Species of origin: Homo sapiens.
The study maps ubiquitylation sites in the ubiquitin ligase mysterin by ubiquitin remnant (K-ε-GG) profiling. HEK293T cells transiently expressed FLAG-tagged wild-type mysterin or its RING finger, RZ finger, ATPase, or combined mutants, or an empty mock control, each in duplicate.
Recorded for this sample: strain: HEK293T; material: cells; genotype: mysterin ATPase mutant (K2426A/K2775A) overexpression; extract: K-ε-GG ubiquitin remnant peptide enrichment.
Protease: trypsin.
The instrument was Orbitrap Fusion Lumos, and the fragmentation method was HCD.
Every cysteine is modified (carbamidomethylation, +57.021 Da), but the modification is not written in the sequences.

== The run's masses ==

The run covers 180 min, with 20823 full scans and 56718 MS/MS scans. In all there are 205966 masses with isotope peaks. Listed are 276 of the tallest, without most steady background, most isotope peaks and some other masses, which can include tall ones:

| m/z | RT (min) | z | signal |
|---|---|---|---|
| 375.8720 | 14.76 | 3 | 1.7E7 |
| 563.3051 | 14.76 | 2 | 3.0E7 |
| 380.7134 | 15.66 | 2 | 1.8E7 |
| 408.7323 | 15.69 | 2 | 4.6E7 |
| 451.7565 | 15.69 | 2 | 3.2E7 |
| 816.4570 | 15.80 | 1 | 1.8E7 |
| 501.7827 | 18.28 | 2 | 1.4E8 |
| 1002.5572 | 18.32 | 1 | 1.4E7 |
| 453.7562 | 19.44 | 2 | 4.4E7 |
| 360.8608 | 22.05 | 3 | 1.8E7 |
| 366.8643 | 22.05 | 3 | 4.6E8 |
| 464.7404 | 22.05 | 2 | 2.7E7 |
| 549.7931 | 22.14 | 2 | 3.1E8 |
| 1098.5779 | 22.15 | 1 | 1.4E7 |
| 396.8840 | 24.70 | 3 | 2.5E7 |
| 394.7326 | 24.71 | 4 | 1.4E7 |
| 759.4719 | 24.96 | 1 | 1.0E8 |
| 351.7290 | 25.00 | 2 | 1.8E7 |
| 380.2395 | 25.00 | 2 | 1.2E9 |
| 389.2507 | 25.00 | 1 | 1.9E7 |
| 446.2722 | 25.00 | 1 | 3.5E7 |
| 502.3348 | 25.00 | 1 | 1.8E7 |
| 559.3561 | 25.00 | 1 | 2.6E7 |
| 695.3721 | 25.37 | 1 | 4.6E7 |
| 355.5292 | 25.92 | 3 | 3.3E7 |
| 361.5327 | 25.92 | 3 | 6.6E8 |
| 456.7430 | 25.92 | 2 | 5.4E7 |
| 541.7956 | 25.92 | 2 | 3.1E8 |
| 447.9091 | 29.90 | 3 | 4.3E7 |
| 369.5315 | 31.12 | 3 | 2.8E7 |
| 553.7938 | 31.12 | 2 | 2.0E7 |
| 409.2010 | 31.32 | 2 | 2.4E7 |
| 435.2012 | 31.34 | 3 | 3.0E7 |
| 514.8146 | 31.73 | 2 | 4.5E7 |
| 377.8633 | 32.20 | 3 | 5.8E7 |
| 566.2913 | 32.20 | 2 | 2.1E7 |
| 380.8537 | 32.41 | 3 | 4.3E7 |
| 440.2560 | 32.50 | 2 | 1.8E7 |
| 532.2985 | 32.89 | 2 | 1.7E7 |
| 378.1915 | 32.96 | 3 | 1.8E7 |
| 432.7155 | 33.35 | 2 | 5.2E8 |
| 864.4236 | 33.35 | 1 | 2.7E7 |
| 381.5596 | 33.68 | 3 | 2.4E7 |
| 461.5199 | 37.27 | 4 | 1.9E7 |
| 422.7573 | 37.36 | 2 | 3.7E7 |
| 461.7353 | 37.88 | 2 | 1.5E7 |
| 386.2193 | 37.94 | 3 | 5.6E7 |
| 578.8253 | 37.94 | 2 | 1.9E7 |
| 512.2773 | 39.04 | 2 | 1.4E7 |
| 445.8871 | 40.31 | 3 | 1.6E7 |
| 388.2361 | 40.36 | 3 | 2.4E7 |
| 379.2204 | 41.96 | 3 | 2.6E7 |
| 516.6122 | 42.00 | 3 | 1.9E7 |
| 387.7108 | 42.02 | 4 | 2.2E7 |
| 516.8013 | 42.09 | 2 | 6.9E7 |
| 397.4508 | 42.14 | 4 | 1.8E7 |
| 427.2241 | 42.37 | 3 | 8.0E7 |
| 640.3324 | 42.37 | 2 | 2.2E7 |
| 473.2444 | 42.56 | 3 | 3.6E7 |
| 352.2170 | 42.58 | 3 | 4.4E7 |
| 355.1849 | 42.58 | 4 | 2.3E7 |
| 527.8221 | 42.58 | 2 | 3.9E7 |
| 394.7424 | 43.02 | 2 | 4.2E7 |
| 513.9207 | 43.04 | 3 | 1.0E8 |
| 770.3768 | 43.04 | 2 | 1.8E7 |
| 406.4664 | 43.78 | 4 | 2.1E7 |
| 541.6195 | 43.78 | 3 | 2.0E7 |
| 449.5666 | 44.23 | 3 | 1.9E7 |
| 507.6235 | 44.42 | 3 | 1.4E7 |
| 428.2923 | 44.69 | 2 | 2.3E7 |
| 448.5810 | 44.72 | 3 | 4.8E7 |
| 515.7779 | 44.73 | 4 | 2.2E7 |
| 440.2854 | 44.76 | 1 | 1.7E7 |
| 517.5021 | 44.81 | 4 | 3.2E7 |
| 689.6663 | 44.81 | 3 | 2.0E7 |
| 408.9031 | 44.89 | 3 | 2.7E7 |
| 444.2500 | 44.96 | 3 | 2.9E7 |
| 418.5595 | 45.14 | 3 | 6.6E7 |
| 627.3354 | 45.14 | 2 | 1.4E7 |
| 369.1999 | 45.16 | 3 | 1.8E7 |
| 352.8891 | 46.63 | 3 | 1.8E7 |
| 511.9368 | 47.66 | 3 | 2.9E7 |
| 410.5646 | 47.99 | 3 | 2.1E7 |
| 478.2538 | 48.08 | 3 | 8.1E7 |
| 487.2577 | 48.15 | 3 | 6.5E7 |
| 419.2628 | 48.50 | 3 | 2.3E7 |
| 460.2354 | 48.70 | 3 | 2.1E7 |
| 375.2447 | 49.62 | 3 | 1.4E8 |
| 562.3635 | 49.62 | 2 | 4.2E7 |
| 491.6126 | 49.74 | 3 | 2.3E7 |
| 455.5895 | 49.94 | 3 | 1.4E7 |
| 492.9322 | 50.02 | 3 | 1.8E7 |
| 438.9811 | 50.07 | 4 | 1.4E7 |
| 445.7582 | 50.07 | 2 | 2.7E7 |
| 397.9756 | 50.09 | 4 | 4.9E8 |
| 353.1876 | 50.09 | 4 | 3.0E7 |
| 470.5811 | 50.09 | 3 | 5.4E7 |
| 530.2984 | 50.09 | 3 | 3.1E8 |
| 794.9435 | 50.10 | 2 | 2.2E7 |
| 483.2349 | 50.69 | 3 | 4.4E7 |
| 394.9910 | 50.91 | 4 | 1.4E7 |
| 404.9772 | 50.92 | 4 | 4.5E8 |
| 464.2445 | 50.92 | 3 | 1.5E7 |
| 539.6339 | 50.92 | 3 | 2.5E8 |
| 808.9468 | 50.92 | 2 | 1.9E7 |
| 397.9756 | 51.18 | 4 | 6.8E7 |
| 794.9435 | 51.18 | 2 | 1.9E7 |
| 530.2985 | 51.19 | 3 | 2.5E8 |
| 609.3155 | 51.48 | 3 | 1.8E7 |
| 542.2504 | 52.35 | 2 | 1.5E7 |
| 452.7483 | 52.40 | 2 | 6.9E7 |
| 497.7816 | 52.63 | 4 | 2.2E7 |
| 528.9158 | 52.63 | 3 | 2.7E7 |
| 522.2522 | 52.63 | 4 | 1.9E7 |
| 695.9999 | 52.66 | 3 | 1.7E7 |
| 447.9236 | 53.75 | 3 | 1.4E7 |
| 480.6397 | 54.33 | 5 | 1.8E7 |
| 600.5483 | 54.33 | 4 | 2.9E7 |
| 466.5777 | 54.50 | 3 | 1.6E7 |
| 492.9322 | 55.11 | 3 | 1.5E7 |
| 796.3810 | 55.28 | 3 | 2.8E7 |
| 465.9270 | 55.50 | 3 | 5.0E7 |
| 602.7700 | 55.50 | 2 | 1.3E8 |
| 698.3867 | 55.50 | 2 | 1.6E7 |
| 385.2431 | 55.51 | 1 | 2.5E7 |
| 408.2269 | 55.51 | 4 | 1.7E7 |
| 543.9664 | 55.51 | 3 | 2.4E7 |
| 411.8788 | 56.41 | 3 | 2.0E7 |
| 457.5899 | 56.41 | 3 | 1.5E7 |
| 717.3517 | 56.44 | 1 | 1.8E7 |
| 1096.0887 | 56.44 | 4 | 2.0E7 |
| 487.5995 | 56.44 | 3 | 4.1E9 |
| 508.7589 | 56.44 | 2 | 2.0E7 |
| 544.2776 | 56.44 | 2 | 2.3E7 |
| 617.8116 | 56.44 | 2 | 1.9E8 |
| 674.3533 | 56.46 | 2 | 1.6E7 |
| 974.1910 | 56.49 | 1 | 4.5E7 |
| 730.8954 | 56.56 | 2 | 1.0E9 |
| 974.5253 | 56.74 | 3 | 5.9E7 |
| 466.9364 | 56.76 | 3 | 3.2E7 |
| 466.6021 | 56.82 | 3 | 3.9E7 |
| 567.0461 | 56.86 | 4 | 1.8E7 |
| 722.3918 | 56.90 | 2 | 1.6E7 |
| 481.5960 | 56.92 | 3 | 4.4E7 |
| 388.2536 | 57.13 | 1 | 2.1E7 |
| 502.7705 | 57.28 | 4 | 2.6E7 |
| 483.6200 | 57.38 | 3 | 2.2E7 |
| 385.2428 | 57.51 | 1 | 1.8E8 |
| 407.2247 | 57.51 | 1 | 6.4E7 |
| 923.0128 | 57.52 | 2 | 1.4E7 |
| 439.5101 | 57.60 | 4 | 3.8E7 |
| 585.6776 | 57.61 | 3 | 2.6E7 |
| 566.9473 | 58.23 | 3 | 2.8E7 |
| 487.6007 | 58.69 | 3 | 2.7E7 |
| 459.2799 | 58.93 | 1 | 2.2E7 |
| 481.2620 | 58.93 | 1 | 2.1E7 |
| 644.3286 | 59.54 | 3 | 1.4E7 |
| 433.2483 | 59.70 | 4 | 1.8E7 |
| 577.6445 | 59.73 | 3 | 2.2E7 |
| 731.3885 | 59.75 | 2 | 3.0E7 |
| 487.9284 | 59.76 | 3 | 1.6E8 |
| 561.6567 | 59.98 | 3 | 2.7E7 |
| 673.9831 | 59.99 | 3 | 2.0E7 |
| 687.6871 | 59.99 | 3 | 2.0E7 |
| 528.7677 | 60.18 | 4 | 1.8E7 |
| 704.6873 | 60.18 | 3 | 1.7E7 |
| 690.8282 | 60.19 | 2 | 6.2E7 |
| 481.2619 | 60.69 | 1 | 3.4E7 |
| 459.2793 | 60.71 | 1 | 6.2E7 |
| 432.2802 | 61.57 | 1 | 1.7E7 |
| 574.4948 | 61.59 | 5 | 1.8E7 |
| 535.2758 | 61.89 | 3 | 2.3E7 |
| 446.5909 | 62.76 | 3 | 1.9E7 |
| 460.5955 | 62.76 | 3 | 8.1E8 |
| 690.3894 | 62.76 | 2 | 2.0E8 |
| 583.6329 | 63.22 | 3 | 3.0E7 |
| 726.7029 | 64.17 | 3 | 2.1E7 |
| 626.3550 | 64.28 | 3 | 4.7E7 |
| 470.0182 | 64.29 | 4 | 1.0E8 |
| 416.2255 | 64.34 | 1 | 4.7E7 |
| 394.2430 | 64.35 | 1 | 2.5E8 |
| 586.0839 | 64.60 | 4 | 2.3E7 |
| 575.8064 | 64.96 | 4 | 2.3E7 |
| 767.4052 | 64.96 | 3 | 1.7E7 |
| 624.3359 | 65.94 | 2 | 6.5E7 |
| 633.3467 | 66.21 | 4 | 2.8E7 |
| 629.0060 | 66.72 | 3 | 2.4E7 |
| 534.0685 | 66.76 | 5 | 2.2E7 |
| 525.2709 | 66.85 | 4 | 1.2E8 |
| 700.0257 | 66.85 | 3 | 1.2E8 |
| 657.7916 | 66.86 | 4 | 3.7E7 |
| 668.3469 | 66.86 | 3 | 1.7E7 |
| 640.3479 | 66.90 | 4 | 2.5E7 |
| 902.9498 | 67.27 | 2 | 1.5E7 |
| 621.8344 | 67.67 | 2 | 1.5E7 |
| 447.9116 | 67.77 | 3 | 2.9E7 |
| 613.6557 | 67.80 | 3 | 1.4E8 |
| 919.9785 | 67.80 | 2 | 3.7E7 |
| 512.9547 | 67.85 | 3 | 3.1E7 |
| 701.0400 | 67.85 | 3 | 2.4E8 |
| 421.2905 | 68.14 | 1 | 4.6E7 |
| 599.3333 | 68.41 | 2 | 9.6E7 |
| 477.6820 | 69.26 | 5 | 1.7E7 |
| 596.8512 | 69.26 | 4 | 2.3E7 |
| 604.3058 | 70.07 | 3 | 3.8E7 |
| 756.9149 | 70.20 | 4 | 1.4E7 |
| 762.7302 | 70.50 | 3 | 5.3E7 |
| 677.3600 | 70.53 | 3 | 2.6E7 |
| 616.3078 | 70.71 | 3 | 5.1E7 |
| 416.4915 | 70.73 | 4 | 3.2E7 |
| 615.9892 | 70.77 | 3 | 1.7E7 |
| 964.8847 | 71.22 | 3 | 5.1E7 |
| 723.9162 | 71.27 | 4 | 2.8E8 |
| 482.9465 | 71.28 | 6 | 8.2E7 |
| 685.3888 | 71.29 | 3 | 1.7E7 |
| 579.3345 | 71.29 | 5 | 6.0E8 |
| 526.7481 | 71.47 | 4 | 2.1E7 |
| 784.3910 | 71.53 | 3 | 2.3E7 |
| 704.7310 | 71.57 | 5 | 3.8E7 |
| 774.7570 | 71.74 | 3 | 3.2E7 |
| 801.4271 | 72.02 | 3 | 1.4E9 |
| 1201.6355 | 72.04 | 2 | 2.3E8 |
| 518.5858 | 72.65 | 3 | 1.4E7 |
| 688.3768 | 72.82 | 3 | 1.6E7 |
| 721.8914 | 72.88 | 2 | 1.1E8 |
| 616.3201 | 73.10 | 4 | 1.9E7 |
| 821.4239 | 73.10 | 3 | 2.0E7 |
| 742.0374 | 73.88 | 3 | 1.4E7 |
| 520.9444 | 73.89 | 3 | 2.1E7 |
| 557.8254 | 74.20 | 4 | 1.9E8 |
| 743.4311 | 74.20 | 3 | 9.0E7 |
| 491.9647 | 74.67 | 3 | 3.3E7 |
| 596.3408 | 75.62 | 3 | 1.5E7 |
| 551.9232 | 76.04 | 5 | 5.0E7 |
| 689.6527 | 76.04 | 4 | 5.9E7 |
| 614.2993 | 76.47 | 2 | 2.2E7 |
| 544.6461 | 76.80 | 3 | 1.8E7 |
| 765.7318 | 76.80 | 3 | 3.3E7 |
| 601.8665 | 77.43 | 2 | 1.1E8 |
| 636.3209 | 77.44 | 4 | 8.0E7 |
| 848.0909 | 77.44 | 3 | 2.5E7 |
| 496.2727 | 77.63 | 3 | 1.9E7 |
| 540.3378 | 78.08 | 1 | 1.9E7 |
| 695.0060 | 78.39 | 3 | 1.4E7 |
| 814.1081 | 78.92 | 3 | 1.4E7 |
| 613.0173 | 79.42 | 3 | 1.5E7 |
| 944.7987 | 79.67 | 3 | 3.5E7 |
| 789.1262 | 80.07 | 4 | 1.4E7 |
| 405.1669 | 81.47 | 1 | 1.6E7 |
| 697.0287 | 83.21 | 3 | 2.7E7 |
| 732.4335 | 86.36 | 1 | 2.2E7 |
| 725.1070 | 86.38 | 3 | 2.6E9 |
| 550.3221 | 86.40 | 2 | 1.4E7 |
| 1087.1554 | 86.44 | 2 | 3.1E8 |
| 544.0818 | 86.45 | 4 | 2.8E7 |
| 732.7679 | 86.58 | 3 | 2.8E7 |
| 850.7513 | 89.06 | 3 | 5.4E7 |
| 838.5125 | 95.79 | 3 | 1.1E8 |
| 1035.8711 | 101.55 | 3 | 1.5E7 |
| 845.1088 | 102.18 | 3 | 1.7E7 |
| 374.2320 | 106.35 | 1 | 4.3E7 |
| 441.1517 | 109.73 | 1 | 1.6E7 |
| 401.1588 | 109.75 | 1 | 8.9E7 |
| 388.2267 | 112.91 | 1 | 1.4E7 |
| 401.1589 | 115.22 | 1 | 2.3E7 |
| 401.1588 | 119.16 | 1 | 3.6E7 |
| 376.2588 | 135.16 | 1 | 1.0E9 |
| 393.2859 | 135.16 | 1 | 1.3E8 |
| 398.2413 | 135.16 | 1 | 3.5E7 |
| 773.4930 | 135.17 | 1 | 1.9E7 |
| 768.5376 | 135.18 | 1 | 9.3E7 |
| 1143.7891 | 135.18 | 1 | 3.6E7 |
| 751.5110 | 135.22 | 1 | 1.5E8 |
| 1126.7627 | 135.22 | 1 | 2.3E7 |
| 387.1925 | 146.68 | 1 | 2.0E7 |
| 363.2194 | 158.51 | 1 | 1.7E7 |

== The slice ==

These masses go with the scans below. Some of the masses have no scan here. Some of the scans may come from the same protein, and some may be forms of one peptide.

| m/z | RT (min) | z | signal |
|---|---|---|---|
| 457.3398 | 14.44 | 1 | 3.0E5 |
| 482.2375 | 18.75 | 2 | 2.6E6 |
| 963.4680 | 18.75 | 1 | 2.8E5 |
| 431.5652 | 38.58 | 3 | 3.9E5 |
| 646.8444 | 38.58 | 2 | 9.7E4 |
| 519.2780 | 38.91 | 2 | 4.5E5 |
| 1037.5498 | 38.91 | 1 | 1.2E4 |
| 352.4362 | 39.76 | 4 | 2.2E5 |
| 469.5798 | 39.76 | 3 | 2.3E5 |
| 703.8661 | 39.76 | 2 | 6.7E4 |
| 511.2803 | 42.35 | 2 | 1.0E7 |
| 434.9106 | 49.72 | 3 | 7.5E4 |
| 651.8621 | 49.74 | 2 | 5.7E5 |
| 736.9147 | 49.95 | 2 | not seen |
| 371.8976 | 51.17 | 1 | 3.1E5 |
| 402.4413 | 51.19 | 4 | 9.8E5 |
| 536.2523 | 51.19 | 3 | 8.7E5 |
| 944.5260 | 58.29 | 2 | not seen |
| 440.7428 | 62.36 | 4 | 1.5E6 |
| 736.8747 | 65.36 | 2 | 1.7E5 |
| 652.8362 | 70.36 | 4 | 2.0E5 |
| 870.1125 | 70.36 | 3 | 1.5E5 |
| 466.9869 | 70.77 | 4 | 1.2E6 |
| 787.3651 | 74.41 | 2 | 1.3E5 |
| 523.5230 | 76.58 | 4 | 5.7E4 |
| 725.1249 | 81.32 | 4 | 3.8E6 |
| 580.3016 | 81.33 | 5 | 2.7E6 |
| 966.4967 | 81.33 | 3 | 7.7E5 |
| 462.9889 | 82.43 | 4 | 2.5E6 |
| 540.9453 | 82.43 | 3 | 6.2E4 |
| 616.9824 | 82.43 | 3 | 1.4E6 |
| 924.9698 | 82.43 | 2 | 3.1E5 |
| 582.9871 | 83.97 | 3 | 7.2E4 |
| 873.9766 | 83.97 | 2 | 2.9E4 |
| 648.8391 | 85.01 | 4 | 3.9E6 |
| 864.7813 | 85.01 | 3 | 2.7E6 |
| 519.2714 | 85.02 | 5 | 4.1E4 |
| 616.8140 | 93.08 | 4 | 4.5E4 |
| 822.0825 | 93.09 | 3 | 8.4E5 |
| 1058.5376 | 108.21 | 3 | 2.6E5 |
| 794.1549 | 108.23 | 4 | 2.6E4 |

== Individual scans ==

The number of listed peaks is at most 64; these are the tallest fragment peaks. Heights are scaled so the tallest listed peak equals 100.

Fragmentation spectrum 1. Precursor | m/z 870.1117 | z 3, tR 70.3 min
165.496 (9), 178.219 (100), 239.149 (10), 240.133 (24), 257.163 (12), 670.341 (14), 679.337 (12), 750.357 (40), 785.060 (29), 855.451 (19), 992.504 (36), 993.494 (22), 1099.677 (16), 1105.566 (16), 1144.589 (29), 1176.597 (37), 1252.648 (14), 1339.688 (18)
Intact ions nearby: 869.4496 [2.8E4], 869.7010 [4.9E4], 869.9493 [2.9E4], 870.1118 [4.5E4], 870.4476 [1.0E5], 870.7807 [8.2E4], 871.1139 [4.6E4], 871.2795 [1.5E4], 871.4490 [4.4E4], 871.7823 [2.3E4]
Matches: {"KQPPSDAALTM(+15.99)LSFIK(+114.04)SNCTLR": 0.90}
Peak identities: b2-H2O 239.15, b2-NH3 240.13, b2 257.16, y10^2 670.34, y6 750.36, y7 992.50, y8 1105.57, y20-CH4SO^2 1144.59, y20^2 1176.60, y9 1252.65, y10 1339.69

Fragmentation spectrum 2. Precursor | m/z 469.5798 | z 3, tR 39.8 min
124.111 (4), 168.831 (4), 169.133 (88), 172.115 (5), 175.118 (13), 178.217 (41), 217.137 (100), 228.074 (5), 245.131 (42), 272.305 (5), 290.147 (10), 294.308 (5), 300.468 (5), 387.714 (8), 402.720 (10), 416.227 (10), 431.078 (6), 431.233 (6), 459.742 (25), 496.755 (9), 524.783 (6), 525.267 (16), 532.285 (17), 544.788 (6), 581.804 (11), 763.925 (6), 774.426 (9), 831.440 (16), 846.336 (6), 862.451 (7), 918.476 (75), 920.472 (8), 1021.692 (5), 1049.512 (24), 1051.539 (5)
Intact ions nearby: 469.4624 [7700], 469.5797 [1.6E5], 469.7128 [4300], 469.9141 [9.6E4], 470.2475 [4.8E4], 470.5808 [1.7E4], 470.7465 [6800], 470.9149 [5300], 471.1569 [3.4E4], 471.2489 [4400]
Matches: {"LMLMSGK(+114.04)K(+114.04)DR": 0.85}
Peak identities: y1 175.12, a2 217.14, b2 245.13, y2 290.15, y4^2 387.71, y5^2 416.23, y6^2 459.74, y7^2 525.27, y3 532.29, y8^2 581.80, y4 774.43, y5 831.44, y6 918.48, y7 1049.51

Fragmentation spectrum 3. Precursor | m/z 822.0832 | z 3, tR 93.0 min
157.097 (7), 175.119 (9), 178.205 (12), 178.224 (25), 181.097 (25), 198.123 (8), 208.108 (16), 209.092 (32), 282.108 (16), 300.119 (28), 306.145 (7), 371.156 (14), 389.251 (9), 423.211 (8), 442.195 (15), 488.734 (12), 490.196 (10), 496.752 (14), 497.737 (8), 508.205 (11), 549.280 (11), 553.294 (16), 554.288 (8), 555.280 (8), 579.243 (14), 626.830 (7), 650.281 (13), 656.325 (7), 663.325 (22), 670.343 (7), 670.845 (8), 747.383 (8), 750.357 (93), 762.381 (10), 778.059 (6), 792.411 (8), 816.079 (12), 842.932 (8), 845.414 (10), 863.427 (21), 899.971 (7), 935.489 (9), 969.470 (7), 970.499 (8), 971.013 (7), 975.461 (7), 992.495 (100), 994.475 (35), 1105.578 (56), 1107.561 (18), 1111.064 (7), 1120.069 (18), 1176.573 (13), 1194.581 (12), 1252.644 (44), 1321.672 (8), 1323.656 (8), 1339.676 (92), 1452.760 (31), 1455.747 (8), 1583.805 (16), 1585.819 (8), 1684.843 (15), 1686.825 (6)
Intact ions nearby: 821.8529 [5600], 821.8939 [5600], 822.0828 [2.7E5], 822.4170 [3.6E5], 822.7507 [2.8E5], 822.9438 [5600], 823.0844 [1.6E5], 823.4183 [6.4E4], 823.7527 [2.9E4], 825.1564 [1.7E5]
Relative to scan 1, the neutral mass is about 144.09 Da lighter. The peaks in common include scan 1's y6, y7, y8, y9, y10 and y10^2.
Matches: {"QPPSDAALTMLSFIK(+114.04)SNCTLR": 0.99}
Peak identities: y1 175.12, a2 198.12, b2-H2O 208.11, b2-NH3 209.09, internal-PSD-H2O 282.11, internal-PSD 300.12, b3-NH3 306.15, internal-PSDA 371.16, y3 389.25, internal-PSDAA 442.20, y7^2 496.75, b5-NH3 508.21, y4 549.28, y8^2 553.29, internal-PSDAAL 555.28, b6-NH3 579.24, y9^2 626.83, b7-NH3 650.28, y5 663.33, y10^2 670.34, y10^2 isotope 670.85, y6 750.36, b8-H2O 762.38, y12^2 792.41, precursor-H2O^3 816.08, y13^2 842.93, b9-H2O 863.43, y16^2 970.50, y7-NH3 975.46, y7 992.50, b10-H2O 994.48, y8 1105.58, b11-H2O 1107.56, y19-H2O^2 1111.06, y19^2 1120.07, b12-H2O 1194.58, y9 1252.64, y10-H2O 1321.67, y10 1339.68, y11 1452.76, y12 1583.81, y13 1684.84

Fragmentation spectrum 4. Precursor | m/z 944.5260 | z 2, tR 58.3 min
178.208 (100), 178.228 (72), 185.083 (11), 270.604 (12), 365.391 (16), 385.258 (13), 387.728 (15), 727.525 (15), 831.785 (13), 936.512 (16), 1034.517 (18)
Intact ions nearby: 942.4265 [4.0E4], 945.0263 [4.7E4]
Matches: {"K(+114.04)LWKALDKDQYLPR": 0.40, "KLWK(+114.04)ALDKDQYLPR": 0.15}
Peak identities (top candidate): y3 385.26, y8 1034.52

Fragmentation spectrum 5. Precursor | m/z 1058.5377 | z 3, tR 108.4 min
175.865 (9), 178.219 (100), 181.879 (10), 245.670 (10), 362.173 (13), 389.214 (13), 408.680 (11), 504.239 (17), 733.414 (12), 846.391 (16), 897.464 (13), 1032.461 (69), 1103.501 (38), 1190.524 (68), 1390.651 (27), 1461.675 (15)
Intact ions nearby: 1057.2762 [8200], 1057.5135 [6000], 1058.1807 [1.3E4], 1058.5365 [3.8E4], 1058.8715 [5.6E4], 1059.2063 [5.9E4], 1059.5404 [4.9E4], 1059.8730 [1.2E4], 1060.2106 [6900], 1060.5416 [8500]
Matches: {"EALGGINELK(+114.04)VFVDLASISAGENDIDVDR": 0.90}
Peak identities: internal-FVD 362.17, y3 389.21, y4 504.24, y7 846.39, b9 897.46, y9 1032.46, y10 1103.50, y11 1190.52, y13 1390.65, y14 1461.68

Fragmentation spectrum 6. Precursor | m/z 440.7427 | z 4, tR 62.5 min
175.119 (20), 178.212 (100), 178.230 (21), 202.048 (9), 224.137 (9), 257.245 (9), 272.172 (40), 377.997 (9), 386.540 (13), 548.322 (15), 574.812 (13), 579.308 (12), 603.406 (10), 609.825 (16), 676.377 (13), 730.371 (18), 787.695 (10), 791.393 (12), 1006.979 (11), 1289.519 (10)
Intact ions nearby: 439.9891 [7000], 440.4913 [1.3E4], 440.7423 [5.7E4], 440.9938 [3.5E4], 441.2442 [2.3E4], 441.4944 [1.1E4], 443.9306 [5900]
Matches: {"LWK(+114.04)ALDKDQYLPR": 0.80, "LWKALDK(+114.04)DQYLPR": 0.20}
Peak identities (top candidate): y1 175.12, y2 272.17, y4 548.32, y10^2 609.83, y5 676.38, y6 791.39

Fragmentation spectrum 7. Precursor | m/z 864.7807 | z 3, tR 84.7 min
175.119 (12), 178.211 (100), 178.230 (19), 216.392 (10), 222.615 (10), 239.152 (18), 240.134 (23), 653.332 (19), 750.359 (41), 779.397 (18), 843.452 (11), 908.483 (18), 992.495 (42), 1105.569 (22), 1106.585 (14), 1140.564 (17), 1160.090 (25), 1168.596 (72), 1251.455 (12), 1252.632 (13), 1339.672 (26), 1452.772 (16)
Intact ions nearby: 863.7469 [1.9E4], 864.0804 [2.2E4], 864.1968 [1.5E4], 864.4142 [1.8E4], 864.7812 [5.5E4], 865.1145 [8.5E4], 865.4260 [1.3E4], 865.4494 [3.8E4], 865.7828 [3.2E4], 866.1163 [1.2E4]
Against scan 1, this peptide measures about 15.99 Da lighter. The peaks in common include that scan's y6, y7, y8, y9 and y10. Moved by the same mass, divided by the ion's charge: scan 1's y20^2 to 1168.60.
Matches: {"KQPPSDAALTMLSFIK(+114.04)SNCTLR": 0.90}
Peak identities: y1 175.12, b2-H2O 239.15, b2-NH3 240.13, b6 653.33, y6 750.36, y20^3 779.40, b9 908.48, y7 992.50, y8 1105.57, b11 1140.56, y20-NH3^2 1160.09, y20^2 1168.60, y9 1252.63, y10 1339.67, y11 1452.77

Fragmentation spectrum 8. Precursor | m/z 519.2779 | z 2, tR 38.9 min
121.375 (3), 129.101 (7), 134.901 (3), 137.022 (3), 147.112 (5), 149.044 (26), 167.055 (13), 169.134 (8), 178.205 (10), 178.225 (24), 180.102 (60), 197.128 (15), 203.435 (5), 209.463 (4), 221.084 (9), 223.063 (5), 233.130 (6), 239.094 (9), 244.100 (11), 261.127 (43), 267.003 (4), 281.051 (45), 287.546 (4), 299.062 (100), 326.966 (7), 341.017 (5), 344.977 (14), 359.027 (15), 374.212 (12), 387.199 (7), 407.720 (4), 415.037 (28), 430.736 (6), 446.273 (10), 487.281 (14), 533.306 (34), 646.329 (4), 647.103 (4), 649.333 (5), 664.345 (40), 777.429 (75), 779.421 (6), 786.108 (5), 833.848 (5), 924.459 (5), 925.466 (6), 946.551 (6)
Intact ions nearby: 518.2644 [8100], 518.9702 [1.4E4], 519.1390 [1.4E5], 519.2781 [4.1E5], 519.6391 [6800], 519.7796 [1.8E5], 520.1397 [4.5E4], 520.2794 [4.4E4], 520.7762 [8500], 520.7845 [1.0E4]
Matches: {"LM(+15.99)LMSGK(+114.04)K": 0.99}
Peak identities: y1-H2O 129.10, y1 147.11, b2-CH4SO 197.13, a2 233.13, b2 261.13, b3 374.21, internal-SGK(+114.04) 387.20, y3 446.27, precursor-CH4SO^2 487.28, y4 533.31, y5-H2O 646.33, y5 664.35, y6 777.43, y7 924.46, y7 isotope 925.47

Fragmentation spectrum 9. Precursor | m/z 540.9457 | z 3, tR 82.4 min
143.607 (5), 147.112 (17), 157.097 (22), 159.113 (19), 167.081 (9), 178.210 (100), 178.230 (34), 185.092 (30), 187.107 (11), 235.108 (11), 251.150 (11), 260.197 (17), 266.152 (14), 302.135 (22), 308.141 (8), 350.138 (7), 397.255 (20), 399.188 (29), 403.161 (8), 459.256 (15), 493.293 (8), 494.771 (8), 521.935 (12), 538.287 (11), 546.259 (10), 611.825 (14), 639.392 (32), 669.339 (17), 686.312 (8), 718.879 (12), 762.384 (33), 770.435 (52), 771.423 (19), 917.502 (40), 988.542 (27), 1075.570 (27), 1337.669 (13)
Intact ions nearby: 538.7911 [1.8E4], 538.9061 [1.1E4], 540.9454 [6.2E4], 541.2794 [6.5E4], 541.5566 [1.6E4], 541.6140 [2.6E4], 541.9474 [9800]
Matches: {"PSVDFSAFMK(+114.04)HLK": 0.99}
Peak identities: y1 147.11, a2 157.10, internal-SV-CO 159.11, b2-H2O 167.08, b2 185.09, internal-SV 187.11, internal-FS 235.11, internal-HL 251.15, y2 260.20, b3-H2O 266.15, internal-SVD 302.14, y3 397.26, b4 399.19, y6^2 459.26, y7^2 494.77, y8^2 538.29, b5 546.26, y9^2 611.83, y4 639.39, y10^2 669.34, b7-H2O 686.31, y11^2 718.88, y12^2 762.38, y5 770.44, y6 917.50, y7 988.54, y8 1075.57, y10 1337.67

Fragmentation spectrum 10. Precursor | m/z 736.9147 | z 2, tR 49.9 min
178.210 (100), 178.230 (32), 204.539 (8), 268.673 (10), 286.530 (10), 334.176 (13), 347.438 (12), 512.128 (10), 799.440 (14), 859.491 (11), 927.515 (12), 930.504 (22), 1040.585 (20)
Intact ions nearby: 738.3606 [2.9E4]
Matches: {"GIYVIQAPK(+114.04)GGQK": 0.75, "GIYVIQAPKGGQK(+114.04)": 0.15}
Peak identities (top candidate): b3 334.18, y7 799.44, y8 927.52, y9 1040.59

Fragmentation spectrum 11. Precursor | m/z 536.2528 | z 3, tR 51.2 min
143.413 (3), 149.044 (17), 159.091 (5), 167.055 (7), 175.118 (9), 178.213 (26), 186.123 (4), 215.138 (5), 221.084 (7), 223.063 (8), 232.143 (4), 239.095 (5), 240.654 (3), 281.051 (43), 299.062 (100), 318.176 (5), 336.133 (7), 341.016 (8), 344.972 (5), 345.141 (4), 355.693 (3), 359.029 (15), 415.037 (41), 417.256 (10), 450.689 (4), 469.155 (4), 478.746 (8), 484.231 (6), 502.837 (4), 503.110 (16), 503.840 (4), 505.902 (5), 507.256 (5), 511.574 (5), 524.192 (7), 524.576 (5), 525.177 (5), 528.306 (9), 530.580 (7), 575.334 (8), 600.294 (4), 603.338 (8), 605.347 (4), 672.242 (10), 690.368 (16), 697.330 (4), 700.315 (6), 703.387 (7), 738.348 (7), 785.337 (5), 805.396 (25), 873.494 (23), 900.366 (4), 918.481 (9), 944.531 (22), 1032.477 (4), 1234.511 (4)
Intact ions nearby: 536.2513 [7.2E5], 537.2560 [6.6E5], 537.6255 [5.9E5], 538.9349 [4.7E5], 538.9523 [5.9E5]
Matches: {"QM(+15.99)EHFLDSWK(+114.04)R": 0.99}
Peak identities: imm(W) 159.09, y1 175.12, b5-H2O^2 336.13, b5^2 345.14, y2 417.26, b7-NH3^2 450.69, b4-H2O 524.19, b4-NH3 525.18, precursor-NH3^3 530.58, y3 603.34, b5-NH3 672.24, y4 690.37, b6-NH3 785.34, y5 805.40, b7-NH3 900.37, y6 918.48

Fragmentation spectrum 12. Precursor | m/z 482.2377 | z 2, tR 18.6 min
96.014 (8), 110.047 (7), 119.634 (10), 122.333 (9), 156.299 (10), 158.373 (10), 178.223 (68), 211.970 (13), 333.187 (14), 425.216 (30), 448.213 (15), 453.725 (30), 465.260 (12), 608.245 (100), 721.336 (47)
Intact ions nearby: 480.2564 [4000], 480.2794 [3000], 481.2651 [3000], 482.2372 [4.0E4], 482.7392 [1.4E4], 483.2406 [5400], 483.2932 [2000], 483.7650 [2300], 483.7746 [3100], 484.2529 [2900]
Matches: {"K(+114.04)LCDSAR": 0.99}
Peak identities: y3 333.19, y4 448.21, y5 608.25, y6 721.34

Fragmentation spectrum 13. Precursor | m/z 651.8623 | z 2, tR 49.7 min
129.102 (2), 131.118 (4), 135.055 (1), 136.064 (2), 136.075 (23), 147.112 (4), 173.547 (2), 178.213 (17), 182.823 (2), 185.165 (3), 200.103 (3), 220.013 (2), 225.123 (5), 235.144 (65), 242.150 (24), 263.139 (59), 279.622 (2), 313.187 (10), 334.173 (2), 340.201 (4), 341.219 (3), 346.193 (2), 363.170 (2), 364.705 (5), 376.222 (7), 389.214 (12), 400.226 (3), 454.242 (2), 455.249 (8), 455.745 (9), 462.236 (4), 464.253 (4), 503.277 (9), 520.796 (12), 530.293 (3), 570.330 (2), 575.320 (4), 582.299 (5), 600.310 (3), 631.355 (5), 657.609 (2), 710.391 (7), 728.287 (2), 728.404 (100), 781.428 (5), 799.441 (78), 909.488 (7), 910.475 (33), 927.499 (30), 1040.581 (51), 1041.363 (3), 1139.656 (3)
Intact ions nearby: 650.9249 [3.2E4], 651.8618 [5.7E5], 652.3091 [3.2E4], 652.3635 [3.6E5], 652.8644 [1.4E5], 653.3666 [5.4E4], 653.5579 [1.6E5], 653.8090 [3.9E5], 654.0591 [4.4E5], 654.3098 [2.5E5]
Matches: {"YVIQAPK(+114.04)GGQK": 0.99}
Peak identities: y1-H2O 129.10, imm(Y) 136.08, y1 147.11, internal-QA 200.10, a2 235.14, internal-IQ 242.15, b2 263.14, internal-IQA 313.19, internal-VIQ 341.22, y6^2 364.71, b3 376.22, y4 389.21, y7^2 400.23, internal-PK(+114.04)GG 454.24, y8^2 464.25, y9^2 520.80, y10^2 570.33, b5 575.32, internal-PK(+114.04)GGQ 582.30, y5 631.36, y6 728.40, y7 799.44, y8-NH3 910.48, y8 927.50, y9 1040.58, y10 1139.66

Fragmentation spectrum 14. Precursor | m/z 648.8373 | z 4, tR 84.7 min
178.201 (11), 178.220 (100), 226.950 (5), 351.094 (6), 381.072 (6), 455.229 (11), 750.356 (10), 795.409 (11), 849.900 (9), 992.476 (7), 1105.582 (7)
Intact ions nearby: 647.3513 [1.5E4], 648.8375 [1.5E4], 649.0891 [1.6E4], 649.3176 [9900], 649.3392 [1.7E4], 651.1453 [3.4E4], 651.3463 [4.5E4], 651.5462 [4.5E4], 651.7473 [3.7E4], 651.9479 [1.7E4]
Matches: {"KQPPSDAALTMLSFIK(+114.04)SNCTLR": 0.50, "K(+114.04)QPPSDAALTMLSFIKSNCTLR": 0.10}
Peak identities (top candidate): y6 750.36, b8 795.41, y7 992.48, y8 1105.58

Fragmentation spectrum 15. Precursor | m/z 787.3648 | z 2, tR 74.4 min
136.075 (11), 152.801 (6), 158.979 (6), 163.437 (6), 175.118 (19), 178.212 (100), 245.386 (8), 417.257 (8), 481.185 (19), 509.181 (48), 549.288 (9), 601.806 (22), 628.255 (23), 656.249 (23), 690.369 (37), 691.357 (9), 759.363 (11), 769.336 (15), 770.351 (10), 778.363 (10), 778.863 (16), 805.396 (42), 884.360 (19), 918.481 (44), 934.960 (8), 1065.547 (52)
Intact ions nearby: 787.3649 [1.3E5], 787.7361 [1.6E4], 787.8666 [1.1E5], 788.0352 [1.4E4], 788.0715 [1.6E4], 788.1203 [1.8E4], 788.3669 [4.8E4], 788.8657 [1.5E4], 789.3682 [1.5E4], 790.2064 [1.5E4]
Compared with scan 11, this peptide measures about 33.02 Da lighter. Shared peaks include scan 11's y1, y2, y4, y5 and y6.
Matches: {"(-17.03)-QMEHFLDSWK(+114.04)R": 0.99}
Peak identities: y1 175.12, y2 417.26, a4 481.19, b4 509.18, y8^2 601.81, a5 628.26, b5 656.25, y4 690.37, b6 769.34, precursor-H2O^2 778.36, precursor-H2O^2 isotope 778.86, y5 805.40, b7 884.36, y6 918.48, y7 1065.55

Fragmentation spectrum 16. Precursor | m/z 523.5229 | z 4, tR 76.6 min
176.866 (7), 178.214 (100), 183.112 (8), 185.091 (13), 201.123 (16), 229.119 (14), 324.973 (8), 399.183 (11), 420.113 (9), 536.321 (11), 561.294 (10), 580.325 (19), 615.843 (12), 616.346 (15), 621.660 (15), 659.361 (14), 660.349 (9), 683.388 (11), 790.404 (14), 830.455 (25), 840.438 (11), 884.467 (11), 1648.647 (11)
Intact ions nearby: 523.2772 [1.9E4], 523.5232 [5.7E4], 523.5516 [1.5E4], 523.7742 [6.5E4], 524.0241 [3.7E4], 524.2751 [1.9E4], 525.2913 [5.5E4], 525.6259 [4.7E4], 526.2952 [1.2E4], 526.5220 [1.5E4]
Matches: {"LDPSVDFSAFMK(+114.04)HLK(+114.04)K": 0.25, "LDPSVDFSAFMKHLK(+114.04)K(+114.04)": 0.05}
Peak identities (top candidate): a2 201.12, b2 229.12, y7^2 580.33, y8^2 615.84, y8^2 isotope 616.35, y14^3 621.66, y9^2 659.36, y11^2 790.40

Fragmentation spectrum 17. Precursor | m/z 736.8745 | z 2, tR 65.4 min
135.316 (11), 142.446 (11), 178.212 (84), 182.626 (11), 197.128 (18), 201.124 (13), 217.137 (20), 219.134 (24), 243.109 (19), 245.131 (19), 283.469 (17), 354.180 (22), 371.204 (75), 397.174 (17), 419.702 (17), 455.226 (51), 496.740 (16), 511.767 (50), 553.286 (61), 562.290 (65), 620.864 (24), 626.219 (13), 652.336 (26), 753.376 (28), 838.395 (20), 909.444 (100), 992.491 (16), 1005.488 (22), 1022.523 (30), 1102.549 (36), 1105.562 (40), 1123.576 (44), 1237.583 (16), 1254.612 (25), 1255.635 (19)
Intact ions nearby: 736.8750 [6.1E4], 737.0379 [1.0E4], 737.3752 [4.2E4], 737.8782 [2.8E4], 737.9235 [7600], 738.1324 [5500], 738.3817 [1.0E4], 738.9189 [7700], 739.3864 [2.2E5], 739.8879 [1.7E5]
Matches: {"K(+114.04)QPPSDAALTMLS": 0.99}
Peak identities: y2-H2O 201.12, internal-ML-CO 217.14, y2 219.13, internal-ML 245.13, b2-NH3 354.18, b2 371.20, internal-PPSD 397.17, b7^2 419.70, b8^2 455.23, b9^2 511.77, b10-H2O^2 553.29, b10^2 562.29, b5 652.34, b7 838.40, b8 909.44, y10 1005.49, b9 1022.52, y11 1102.55, b10-H2O 1105.56, b10 1123.58, b11-NH3 1237.58, b11 1254.61

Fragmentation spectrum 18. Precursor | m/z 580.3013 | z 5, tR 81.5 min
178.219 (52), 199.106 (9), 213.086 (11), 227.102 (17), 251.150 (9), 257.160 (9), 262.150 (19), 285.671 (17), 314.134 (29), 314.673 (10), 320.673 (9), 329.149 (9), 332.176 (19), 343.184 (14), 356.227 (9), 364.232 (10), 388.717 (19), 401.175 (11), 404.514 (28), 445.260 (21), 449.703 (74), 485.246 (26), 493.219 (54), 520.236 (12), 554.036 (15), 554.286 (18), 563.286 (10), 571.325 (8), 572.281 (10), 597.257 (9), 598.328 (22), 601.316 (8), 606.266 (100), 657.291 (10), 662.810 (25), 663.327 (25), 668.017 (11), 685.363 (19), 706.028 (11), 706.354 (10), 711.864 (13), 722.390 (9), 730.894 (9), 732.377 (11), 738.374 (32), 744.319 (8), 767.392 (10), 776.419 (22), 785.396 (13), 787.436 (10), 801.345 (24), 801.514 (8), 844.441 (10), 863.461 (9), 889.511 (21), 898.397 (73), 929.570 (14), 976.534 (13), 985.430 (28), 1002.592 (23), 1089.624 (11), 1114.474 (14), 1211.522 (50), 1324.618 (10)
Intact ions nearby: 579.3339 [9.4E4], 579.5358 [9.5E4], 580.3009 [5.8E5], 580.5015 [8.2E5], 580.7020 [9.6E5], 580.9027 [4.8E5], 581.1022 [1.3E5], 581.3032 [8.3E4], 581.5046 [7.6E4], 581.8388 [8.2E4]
Matches: {"GGQK(+114.04)ISPDTVLHLILPESPGSHEESR": 0.99}
Peak identities: internal-PE-CO 199.11, internal-PD 213.09, internal-PE 227.10, internal-LH 251.15, y2 262.15, internal-PDT 314.13, y5^2 329.15, b6^2 343.18, internal-K(+114.04)I 356.23, internal-LHL 364.23, y7^2 401.18, y11^3 404.51, y8^2 449.70, b4 485.25, y9^2 493.22, y4 520.24, y15^3 563.29, y11-H2O^2 597.26, b5 598.33, y11^2 606.27, y5 657.29, y12^2 662.81, b6 685.36, y19^3 706.03, b13-NH3^2 722.39, b13^2 730.89, y20^3 738.37, y6 744.32, y21^3 767.39, b14^2 787.44, y7 801.35, y8 898.40, y9 985.43, y10 1114.47, y11 1211.52, y12 1324.62

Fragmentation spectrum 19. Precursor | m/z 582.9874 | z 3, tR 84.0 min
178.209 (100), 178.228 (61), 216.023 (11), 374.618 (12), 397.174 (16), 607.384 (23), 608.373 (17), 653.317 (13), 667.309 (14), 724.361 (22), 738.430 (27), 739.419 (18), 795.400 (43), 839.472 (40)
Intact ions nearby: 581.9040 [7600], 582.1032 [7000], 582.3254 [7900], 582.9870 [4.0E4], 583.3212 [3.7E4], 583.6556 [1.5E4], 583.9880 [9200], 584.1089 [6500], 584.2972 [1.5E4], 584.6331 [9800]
Matches: {"KQPPSDAALTMLSFIK": 0.90}
Peak identities: internal-PPSD 397.17, y5 607.38, b6 653.32, b7 724.36, y6 738.43, b8 795.40, y7 839.47

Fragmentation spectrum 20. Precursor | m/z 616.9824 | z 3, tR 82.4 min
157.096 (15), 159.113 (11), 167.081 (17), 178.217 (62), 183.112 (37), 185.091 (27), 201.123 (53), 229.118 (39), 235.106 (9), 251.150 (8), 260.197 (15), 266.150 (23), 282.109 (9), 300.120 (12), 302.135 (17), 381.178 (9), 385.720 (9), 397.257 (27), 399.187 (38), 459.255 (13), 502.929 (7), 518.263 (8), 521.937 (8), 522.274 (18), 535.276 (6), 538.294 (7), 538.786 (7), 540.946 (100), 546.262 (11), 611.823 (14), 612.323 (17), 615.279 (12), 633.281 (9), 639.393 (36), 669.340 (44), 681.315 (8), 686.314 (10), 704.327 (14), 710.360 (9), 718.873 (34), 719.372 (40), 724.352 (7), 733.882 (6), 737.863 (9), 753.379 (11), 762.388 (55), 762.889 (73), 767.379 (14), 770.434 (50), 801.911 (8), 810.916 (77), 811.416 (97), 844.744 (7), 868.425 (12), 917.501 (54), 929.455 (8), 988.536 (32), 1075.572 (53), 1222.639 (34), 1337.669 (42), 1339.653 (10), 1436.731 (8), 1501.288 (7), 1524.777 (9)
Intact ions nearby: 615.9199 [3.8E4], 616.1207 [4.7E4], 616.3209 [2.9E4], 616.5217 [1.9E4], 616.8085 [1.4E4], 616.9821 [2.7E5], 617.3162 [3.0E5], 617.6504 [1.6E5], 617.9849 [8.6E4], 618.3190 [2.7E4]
Relative to scan 9, the neutral mass is about 228.11 Da heavier. The two peak together, so the shorter may have broken off the longer in the ion source. The peaks in common include scan 9's y7, y8, y8^2, y9^2, y10, y10^2, y11^2 and y12^2.
Matches: {"LDPSVDFSAFMK(+114.04)HLK": 0.99}
Peak identities: internal-PS-CO 157.10, internal-PS-H2O 167.08, internal-PS 185.09, a2 201.12, b2 229.12, internal-FS 235.11, internal-HL 251.15, y2 260.20, internal-DPS-H2O 282.11, internal-DPS 300.12, internal-SVD 302.14, y5^2 385.72, y3 397.26, internal-DPSV 399.19, y6^2 459.26, y8^2 538.29, y13^3 540.95, y9^2 611.82, y9^2 isotope 612.32, y4 639.39, y10^2 669.34, y11-NH3^2 710.36, y11^2 718.87, y11^2 isotope 719.37, y12-H2O^2 753.38, y12^2 762.39, y12^2 isotope 762.89, y5 770.43, y13-H2O^2 801.91, y13^2 810.92, y13^2 isotope 811.42, y14^2 868.43, y6 917.50, y7 988.54, y8 1075.57, y9 1222.64, y10 1337.67, y11 1436.73

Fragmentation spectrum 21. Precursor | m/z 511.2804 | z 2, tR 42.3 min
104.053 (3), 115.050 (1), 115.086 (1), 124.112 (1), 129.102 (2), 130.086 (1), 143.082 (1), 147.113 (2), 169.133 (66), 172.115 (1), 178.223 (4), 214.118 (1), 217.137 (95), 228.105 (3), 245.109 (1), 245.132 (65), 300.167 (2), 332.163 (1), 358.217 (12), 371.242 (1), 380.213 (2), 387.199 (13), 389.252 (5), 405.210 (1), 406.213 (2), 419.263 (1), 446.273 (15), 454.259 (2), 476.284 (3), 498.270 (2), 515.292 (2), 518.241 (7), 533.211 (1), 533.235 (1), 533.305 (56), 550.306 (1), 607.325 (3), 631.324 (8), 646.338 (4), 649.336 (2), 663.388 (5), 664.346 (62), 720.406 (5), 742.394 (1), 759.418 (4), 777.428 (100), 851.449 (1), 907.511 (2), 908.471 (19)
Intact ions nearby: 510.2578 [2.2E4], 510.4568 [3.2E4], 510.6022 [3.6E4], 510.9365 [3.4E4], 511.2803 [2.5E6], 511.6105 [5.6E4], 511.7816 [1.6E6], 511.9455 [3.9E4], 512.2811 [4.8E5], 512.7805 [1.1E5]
Against scan 8, this peptide measures about 16.00 Da lighter. Shared peaks include scan 8's y1, y3, y4, y5 and y6. Shifted by that mass: scan 8's b2 to 245.13, b3 to 358.22, y7 to 908.47.
Matches: {"LMLMSGK(+114.04)K": 0.99}
Peak identities: imm(M) 104.05, y1-H2O 129.10, y1-NH3 130.09, y1 147.11, a2 217.14, b2 245.13, internal-GK(+114.04) 300.17, internal-LMS 332.16, b3 358.22, y2-H2O 371.24, y6-H2O^2 380.21, internal-SGK(+114.04) 387.20, y2 389.25, y3 446.27, y4-H2O 515.29, internal-MSGK(+114.04) 518.24, y4 533.31, y5-H2O 646.34, y5 664.35, y6-H2O 759.42, y6 777.43, y7 908.47

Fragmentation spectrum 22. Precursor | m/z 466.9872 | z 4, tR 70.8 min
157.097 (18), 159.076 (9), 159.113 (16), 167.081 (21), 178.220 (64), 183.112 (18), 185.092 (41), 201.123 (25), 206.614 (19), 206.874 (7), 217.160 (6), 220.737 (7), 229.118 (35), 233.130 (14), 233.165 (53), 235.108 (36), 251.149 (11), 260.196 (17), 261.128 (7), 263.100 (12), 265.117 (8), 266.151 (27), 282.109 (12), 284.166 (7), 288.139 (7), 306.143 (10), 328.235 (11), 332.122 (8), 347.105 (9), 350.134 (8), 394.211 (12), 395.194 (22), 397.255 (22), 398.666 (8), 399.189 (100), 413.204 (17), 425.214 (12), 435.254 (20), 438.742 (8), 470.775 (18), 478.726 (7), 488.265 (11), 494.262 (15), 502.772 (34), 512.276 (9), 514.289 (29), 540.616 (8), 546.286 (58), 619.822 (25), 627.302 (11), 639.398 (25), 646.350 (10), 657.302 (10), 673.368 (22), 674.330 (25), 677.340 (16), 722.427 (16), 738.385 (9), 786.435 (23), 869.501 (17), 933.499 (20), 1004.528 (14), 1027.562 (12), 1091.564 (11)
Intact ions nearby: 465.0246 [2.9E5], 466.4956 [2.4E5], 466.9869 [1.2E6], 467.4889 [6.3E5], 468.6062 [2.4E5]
Compared with scan 20, this peptide measures about 15.99 Da heavier. Recurring here: scan 20's b2, y2, y3 and y4. Shifted by that mass, divided by the ion's charge: scan 20's y5 to 786.44, y6 to 933.50, y7 to 1004.53, y8 to 1091.56, y8^2 to 546.29.
Matches: {"LDPSVDFSAFM(+15.99)K(+114.04)HLK": 0.99}
Peak identities: a2 201.12, b2 229.12, y2 260.20, internal-FSA 306.14, internal-DFS-H2O 332.12, internal-DFS 350.13, b4-H2O 395.19, y3 397.26, internal-DPSV 399.19, b4 413.20, y7-CH4SO^2 470.78, b5-H2O 494.26, y7^2 502.77, b5 512.28, y8-CH4SO^2 514.29, y8^2 546.29, y9^2 619.82, b6 627.30, y4 639.40, y10^2 677.34, y5-CH4SO 722.43, y5 786.44, y6-CH4SO 869.50, y6 933.50, y7 1004.53, y8 1091.56

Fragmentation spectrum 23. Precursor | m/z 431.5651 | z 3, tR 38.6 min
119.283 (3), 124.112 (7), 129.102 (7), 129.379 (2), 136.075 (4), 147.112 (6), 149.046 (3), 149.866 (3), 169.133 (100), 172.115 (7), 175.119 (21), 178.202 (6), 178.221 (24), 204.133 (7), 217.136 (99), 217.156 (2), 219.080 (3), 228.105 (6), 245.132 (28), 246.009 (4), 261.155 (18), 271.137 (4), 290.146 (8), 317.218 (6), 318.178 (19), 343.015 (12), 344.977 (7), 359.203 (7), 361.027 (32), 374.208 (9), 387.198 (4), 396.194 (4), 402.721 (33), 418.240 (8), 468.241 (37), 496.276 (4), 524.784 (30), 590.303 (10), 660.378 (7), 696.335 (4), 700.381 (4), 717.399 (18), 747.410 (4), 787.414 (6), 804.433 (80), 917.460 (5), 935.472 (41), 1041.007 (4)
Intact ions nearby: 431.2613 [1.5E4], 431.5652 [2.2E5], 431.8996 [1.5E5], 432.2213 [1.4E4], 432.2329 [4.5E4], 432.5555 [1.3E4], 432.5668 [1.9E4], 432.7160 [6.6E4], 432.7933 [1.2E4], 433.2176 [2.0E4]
Compared with scan 2, the neutral mass is about 114.04 Da lighter. Recurring here: that scan's b2, y1 and y2. Shifted by that mass, divided by the ion's charge: scan 2's y3 to 418.24, y4 to 660.38, y5 to 717.40, y5^2 to 359.20, y6 to 804.43.
Matches: {"LMLMSGK(+114.04)KDR": 0.95}
Peak identities: y1 175.12, a2 217.14, internal-MS 219.08, b2 245.13, y2 290.15, y5^2 359.20, internal-SGK(+114.04) 387.20, y6^2 402.72, y3 418.24, y7^2 468.24, y8^2 524.78, y9^2 590.30, y4 660.38, y5-NH3 700.38, y5 717.40, y6-NH3 787.41, y6 804.43, y7-H2O 917.46, y7 935.47

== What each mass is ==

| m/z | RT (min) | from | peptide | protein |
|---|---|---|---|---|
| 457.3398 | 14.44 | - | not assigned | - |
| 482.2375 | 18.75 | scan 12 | K(+114.04)LCDSAR | RNF213 |
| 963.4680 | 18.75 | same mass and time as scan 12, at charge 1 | K(+114.04)LCDSAR | RNF213 |
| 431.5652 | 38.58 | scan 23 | LMLMSGK(+114.04)KDR | RNF213 |
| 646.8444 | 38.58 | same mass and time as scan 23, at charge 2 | LMLMSGK(+114.04)KDR | RNF213 |
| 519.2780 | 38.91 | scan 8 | LM(+15.99)LMSGK(+114.04)K | RNF213 |
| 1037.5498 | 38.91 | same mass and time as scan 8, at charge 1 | LM(+15.99)LMSGK(+114.04)K | RNF213 |
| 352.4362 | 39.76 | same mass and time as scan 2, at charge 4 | LMLMSGK(+114.04)K(+114.04)DR | RNF213 |
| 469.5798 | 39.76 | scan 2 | LMLMSGK(+114.04)K(+114.04)DR | RNF213 |
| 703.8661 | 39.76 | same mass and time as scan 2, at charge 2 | LMLMSGK(+114.04)K(+114.04)DR | RNF213 |
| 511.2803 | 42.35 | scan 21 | LMLMSGK(+114.04)K | RNF213 |
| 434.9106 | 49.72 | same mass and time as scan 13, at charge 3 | YVIQAPK(+114.04)GGQK | RNF213 |
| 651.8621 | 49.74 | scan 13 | YVIQAPK(+114.04)GGQK | RNF213 |
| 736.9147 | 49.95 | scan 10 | GIYVIQAPK(+114.04)GGQK (site uncertain) | RNF213 |
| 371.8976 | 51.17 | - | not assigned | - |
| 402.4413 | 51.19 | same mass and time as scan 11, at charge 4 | QM(+15.99)EHFLDSWK(+114.04)R | RNF213 |
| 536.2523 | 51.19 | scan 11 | QM(+15.99)EHFLDSWK(+114.04)R | RNF213 |
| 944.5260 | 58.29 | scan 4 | K(+114.04)LWKALDKDQYLPR (only a guess) | RNF213, if the peptide is right |
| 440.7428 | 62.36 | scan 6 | LWK(+114.04)ALDKDQYLPR (site uncertain) | RNF213 |
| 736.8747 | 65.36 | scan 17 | K(+114.04)QPPSDAALTMLS | RNF213 |
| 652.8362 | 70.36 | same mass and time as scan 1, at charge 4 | KQPPSDAALTM(+15.99)LSFIK(+114.04)SNCTLR | RNF213 |
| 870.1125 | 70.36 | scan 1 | KQPPSDAALTM(+15.99)LSFIK(+114.04)SNCTLR | RNF213 |
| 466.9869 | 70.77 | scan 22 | LDPSVDFSAFM(+15.99)K(+114.04)HLK | RNF213 |
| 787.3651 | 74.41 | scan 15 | (-17.03)-QMEHFLDSWK(+114.04)R | RNF213 |
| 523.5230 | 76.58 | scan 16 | LDPSVDFSAFMK(+114.04)HLK(+114.04)K (only a guess) | RNF213, if the peptide is right |
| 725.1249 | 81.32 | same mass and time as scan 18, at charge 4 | GGQK(+114.04)ISPDTVLHLILPESPGSHEESR | RNF213 |
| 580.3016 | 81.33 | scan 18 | GGQK(+114.04)ISPDTVLHLILPESPGSHEESR | RNF213 |
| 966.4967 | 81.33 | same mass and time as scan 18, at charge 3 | GGQK(+114.04)ISPDTVLHLILPESPGSHEESR | RNF213 |
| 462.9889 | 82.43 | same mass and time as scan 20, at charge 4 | LDPSVDFSAFMK(+114.04)HLK | RNF213 |
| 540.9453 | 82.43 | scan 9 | PSVDFSAFMK(+114.04)HLK | RNF213 |
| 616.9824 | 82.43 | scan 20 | LDPSVDFSAFMK(+114.04)HLK | RNF213 |
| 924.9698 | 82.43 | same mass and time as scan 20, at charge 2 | LDPSVDFSAFMK(+114.04)HLK | RNF213 |
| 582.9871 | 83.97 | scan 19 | KQPPSDAALTMLSFIK | RNF213 |
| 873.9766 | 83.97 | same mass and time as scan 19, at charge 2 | KQPPSDAALTMLSFIK | RNF213 |
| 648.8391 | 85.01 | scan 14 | KQPPSDAALTMLSFIK(+114.04)SNCTLR (only a guess) | RNF213, if the peptide is right |
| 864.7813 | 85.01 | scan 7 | KQPPSDAALTMLSFIK(+114.04)SNCTLR | RNF213 |
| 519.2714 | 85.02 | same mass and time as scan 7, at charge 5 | KQPPSDAALTMLSFIK(+114.04)SNCTLR | RNF213 |
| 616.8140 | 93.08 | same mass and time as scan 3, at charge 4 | QPPSDAALTMLSFIK(+114.04)SNCTLR | RNF213 |
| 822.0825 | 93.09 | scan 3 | QPPSDAALTMLSFIK(+114.04)SNCTLR | RNF213 |
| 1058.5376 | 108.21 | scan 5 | EALGGINELK(+114.04)VFVDLASISAGENDIDVDR | RNF213 |
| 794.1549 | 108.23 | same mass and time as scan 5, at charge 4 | EALGGINELK(+114.04)VFVDLASISAGENDIDVDR | RNF213 |

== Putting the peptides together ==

- Scans 1, 2, 3, 5, 6, 7, 8, 9, 10, 11, 12, 13, 15, 17, 18, 19, 20, 21, 22 and 23: 15 peptides of E3 ubiquitin-protein ligase RNF213 (RNF213, Q63HN8). These scans cover residues 1433-1461, 1479-1493, 1495-1514, 1544-1578, 1592-1601, 1679-1689 and 1718-1739 of its 5207 residues. Scans 4, 14 and 16 may belong here too.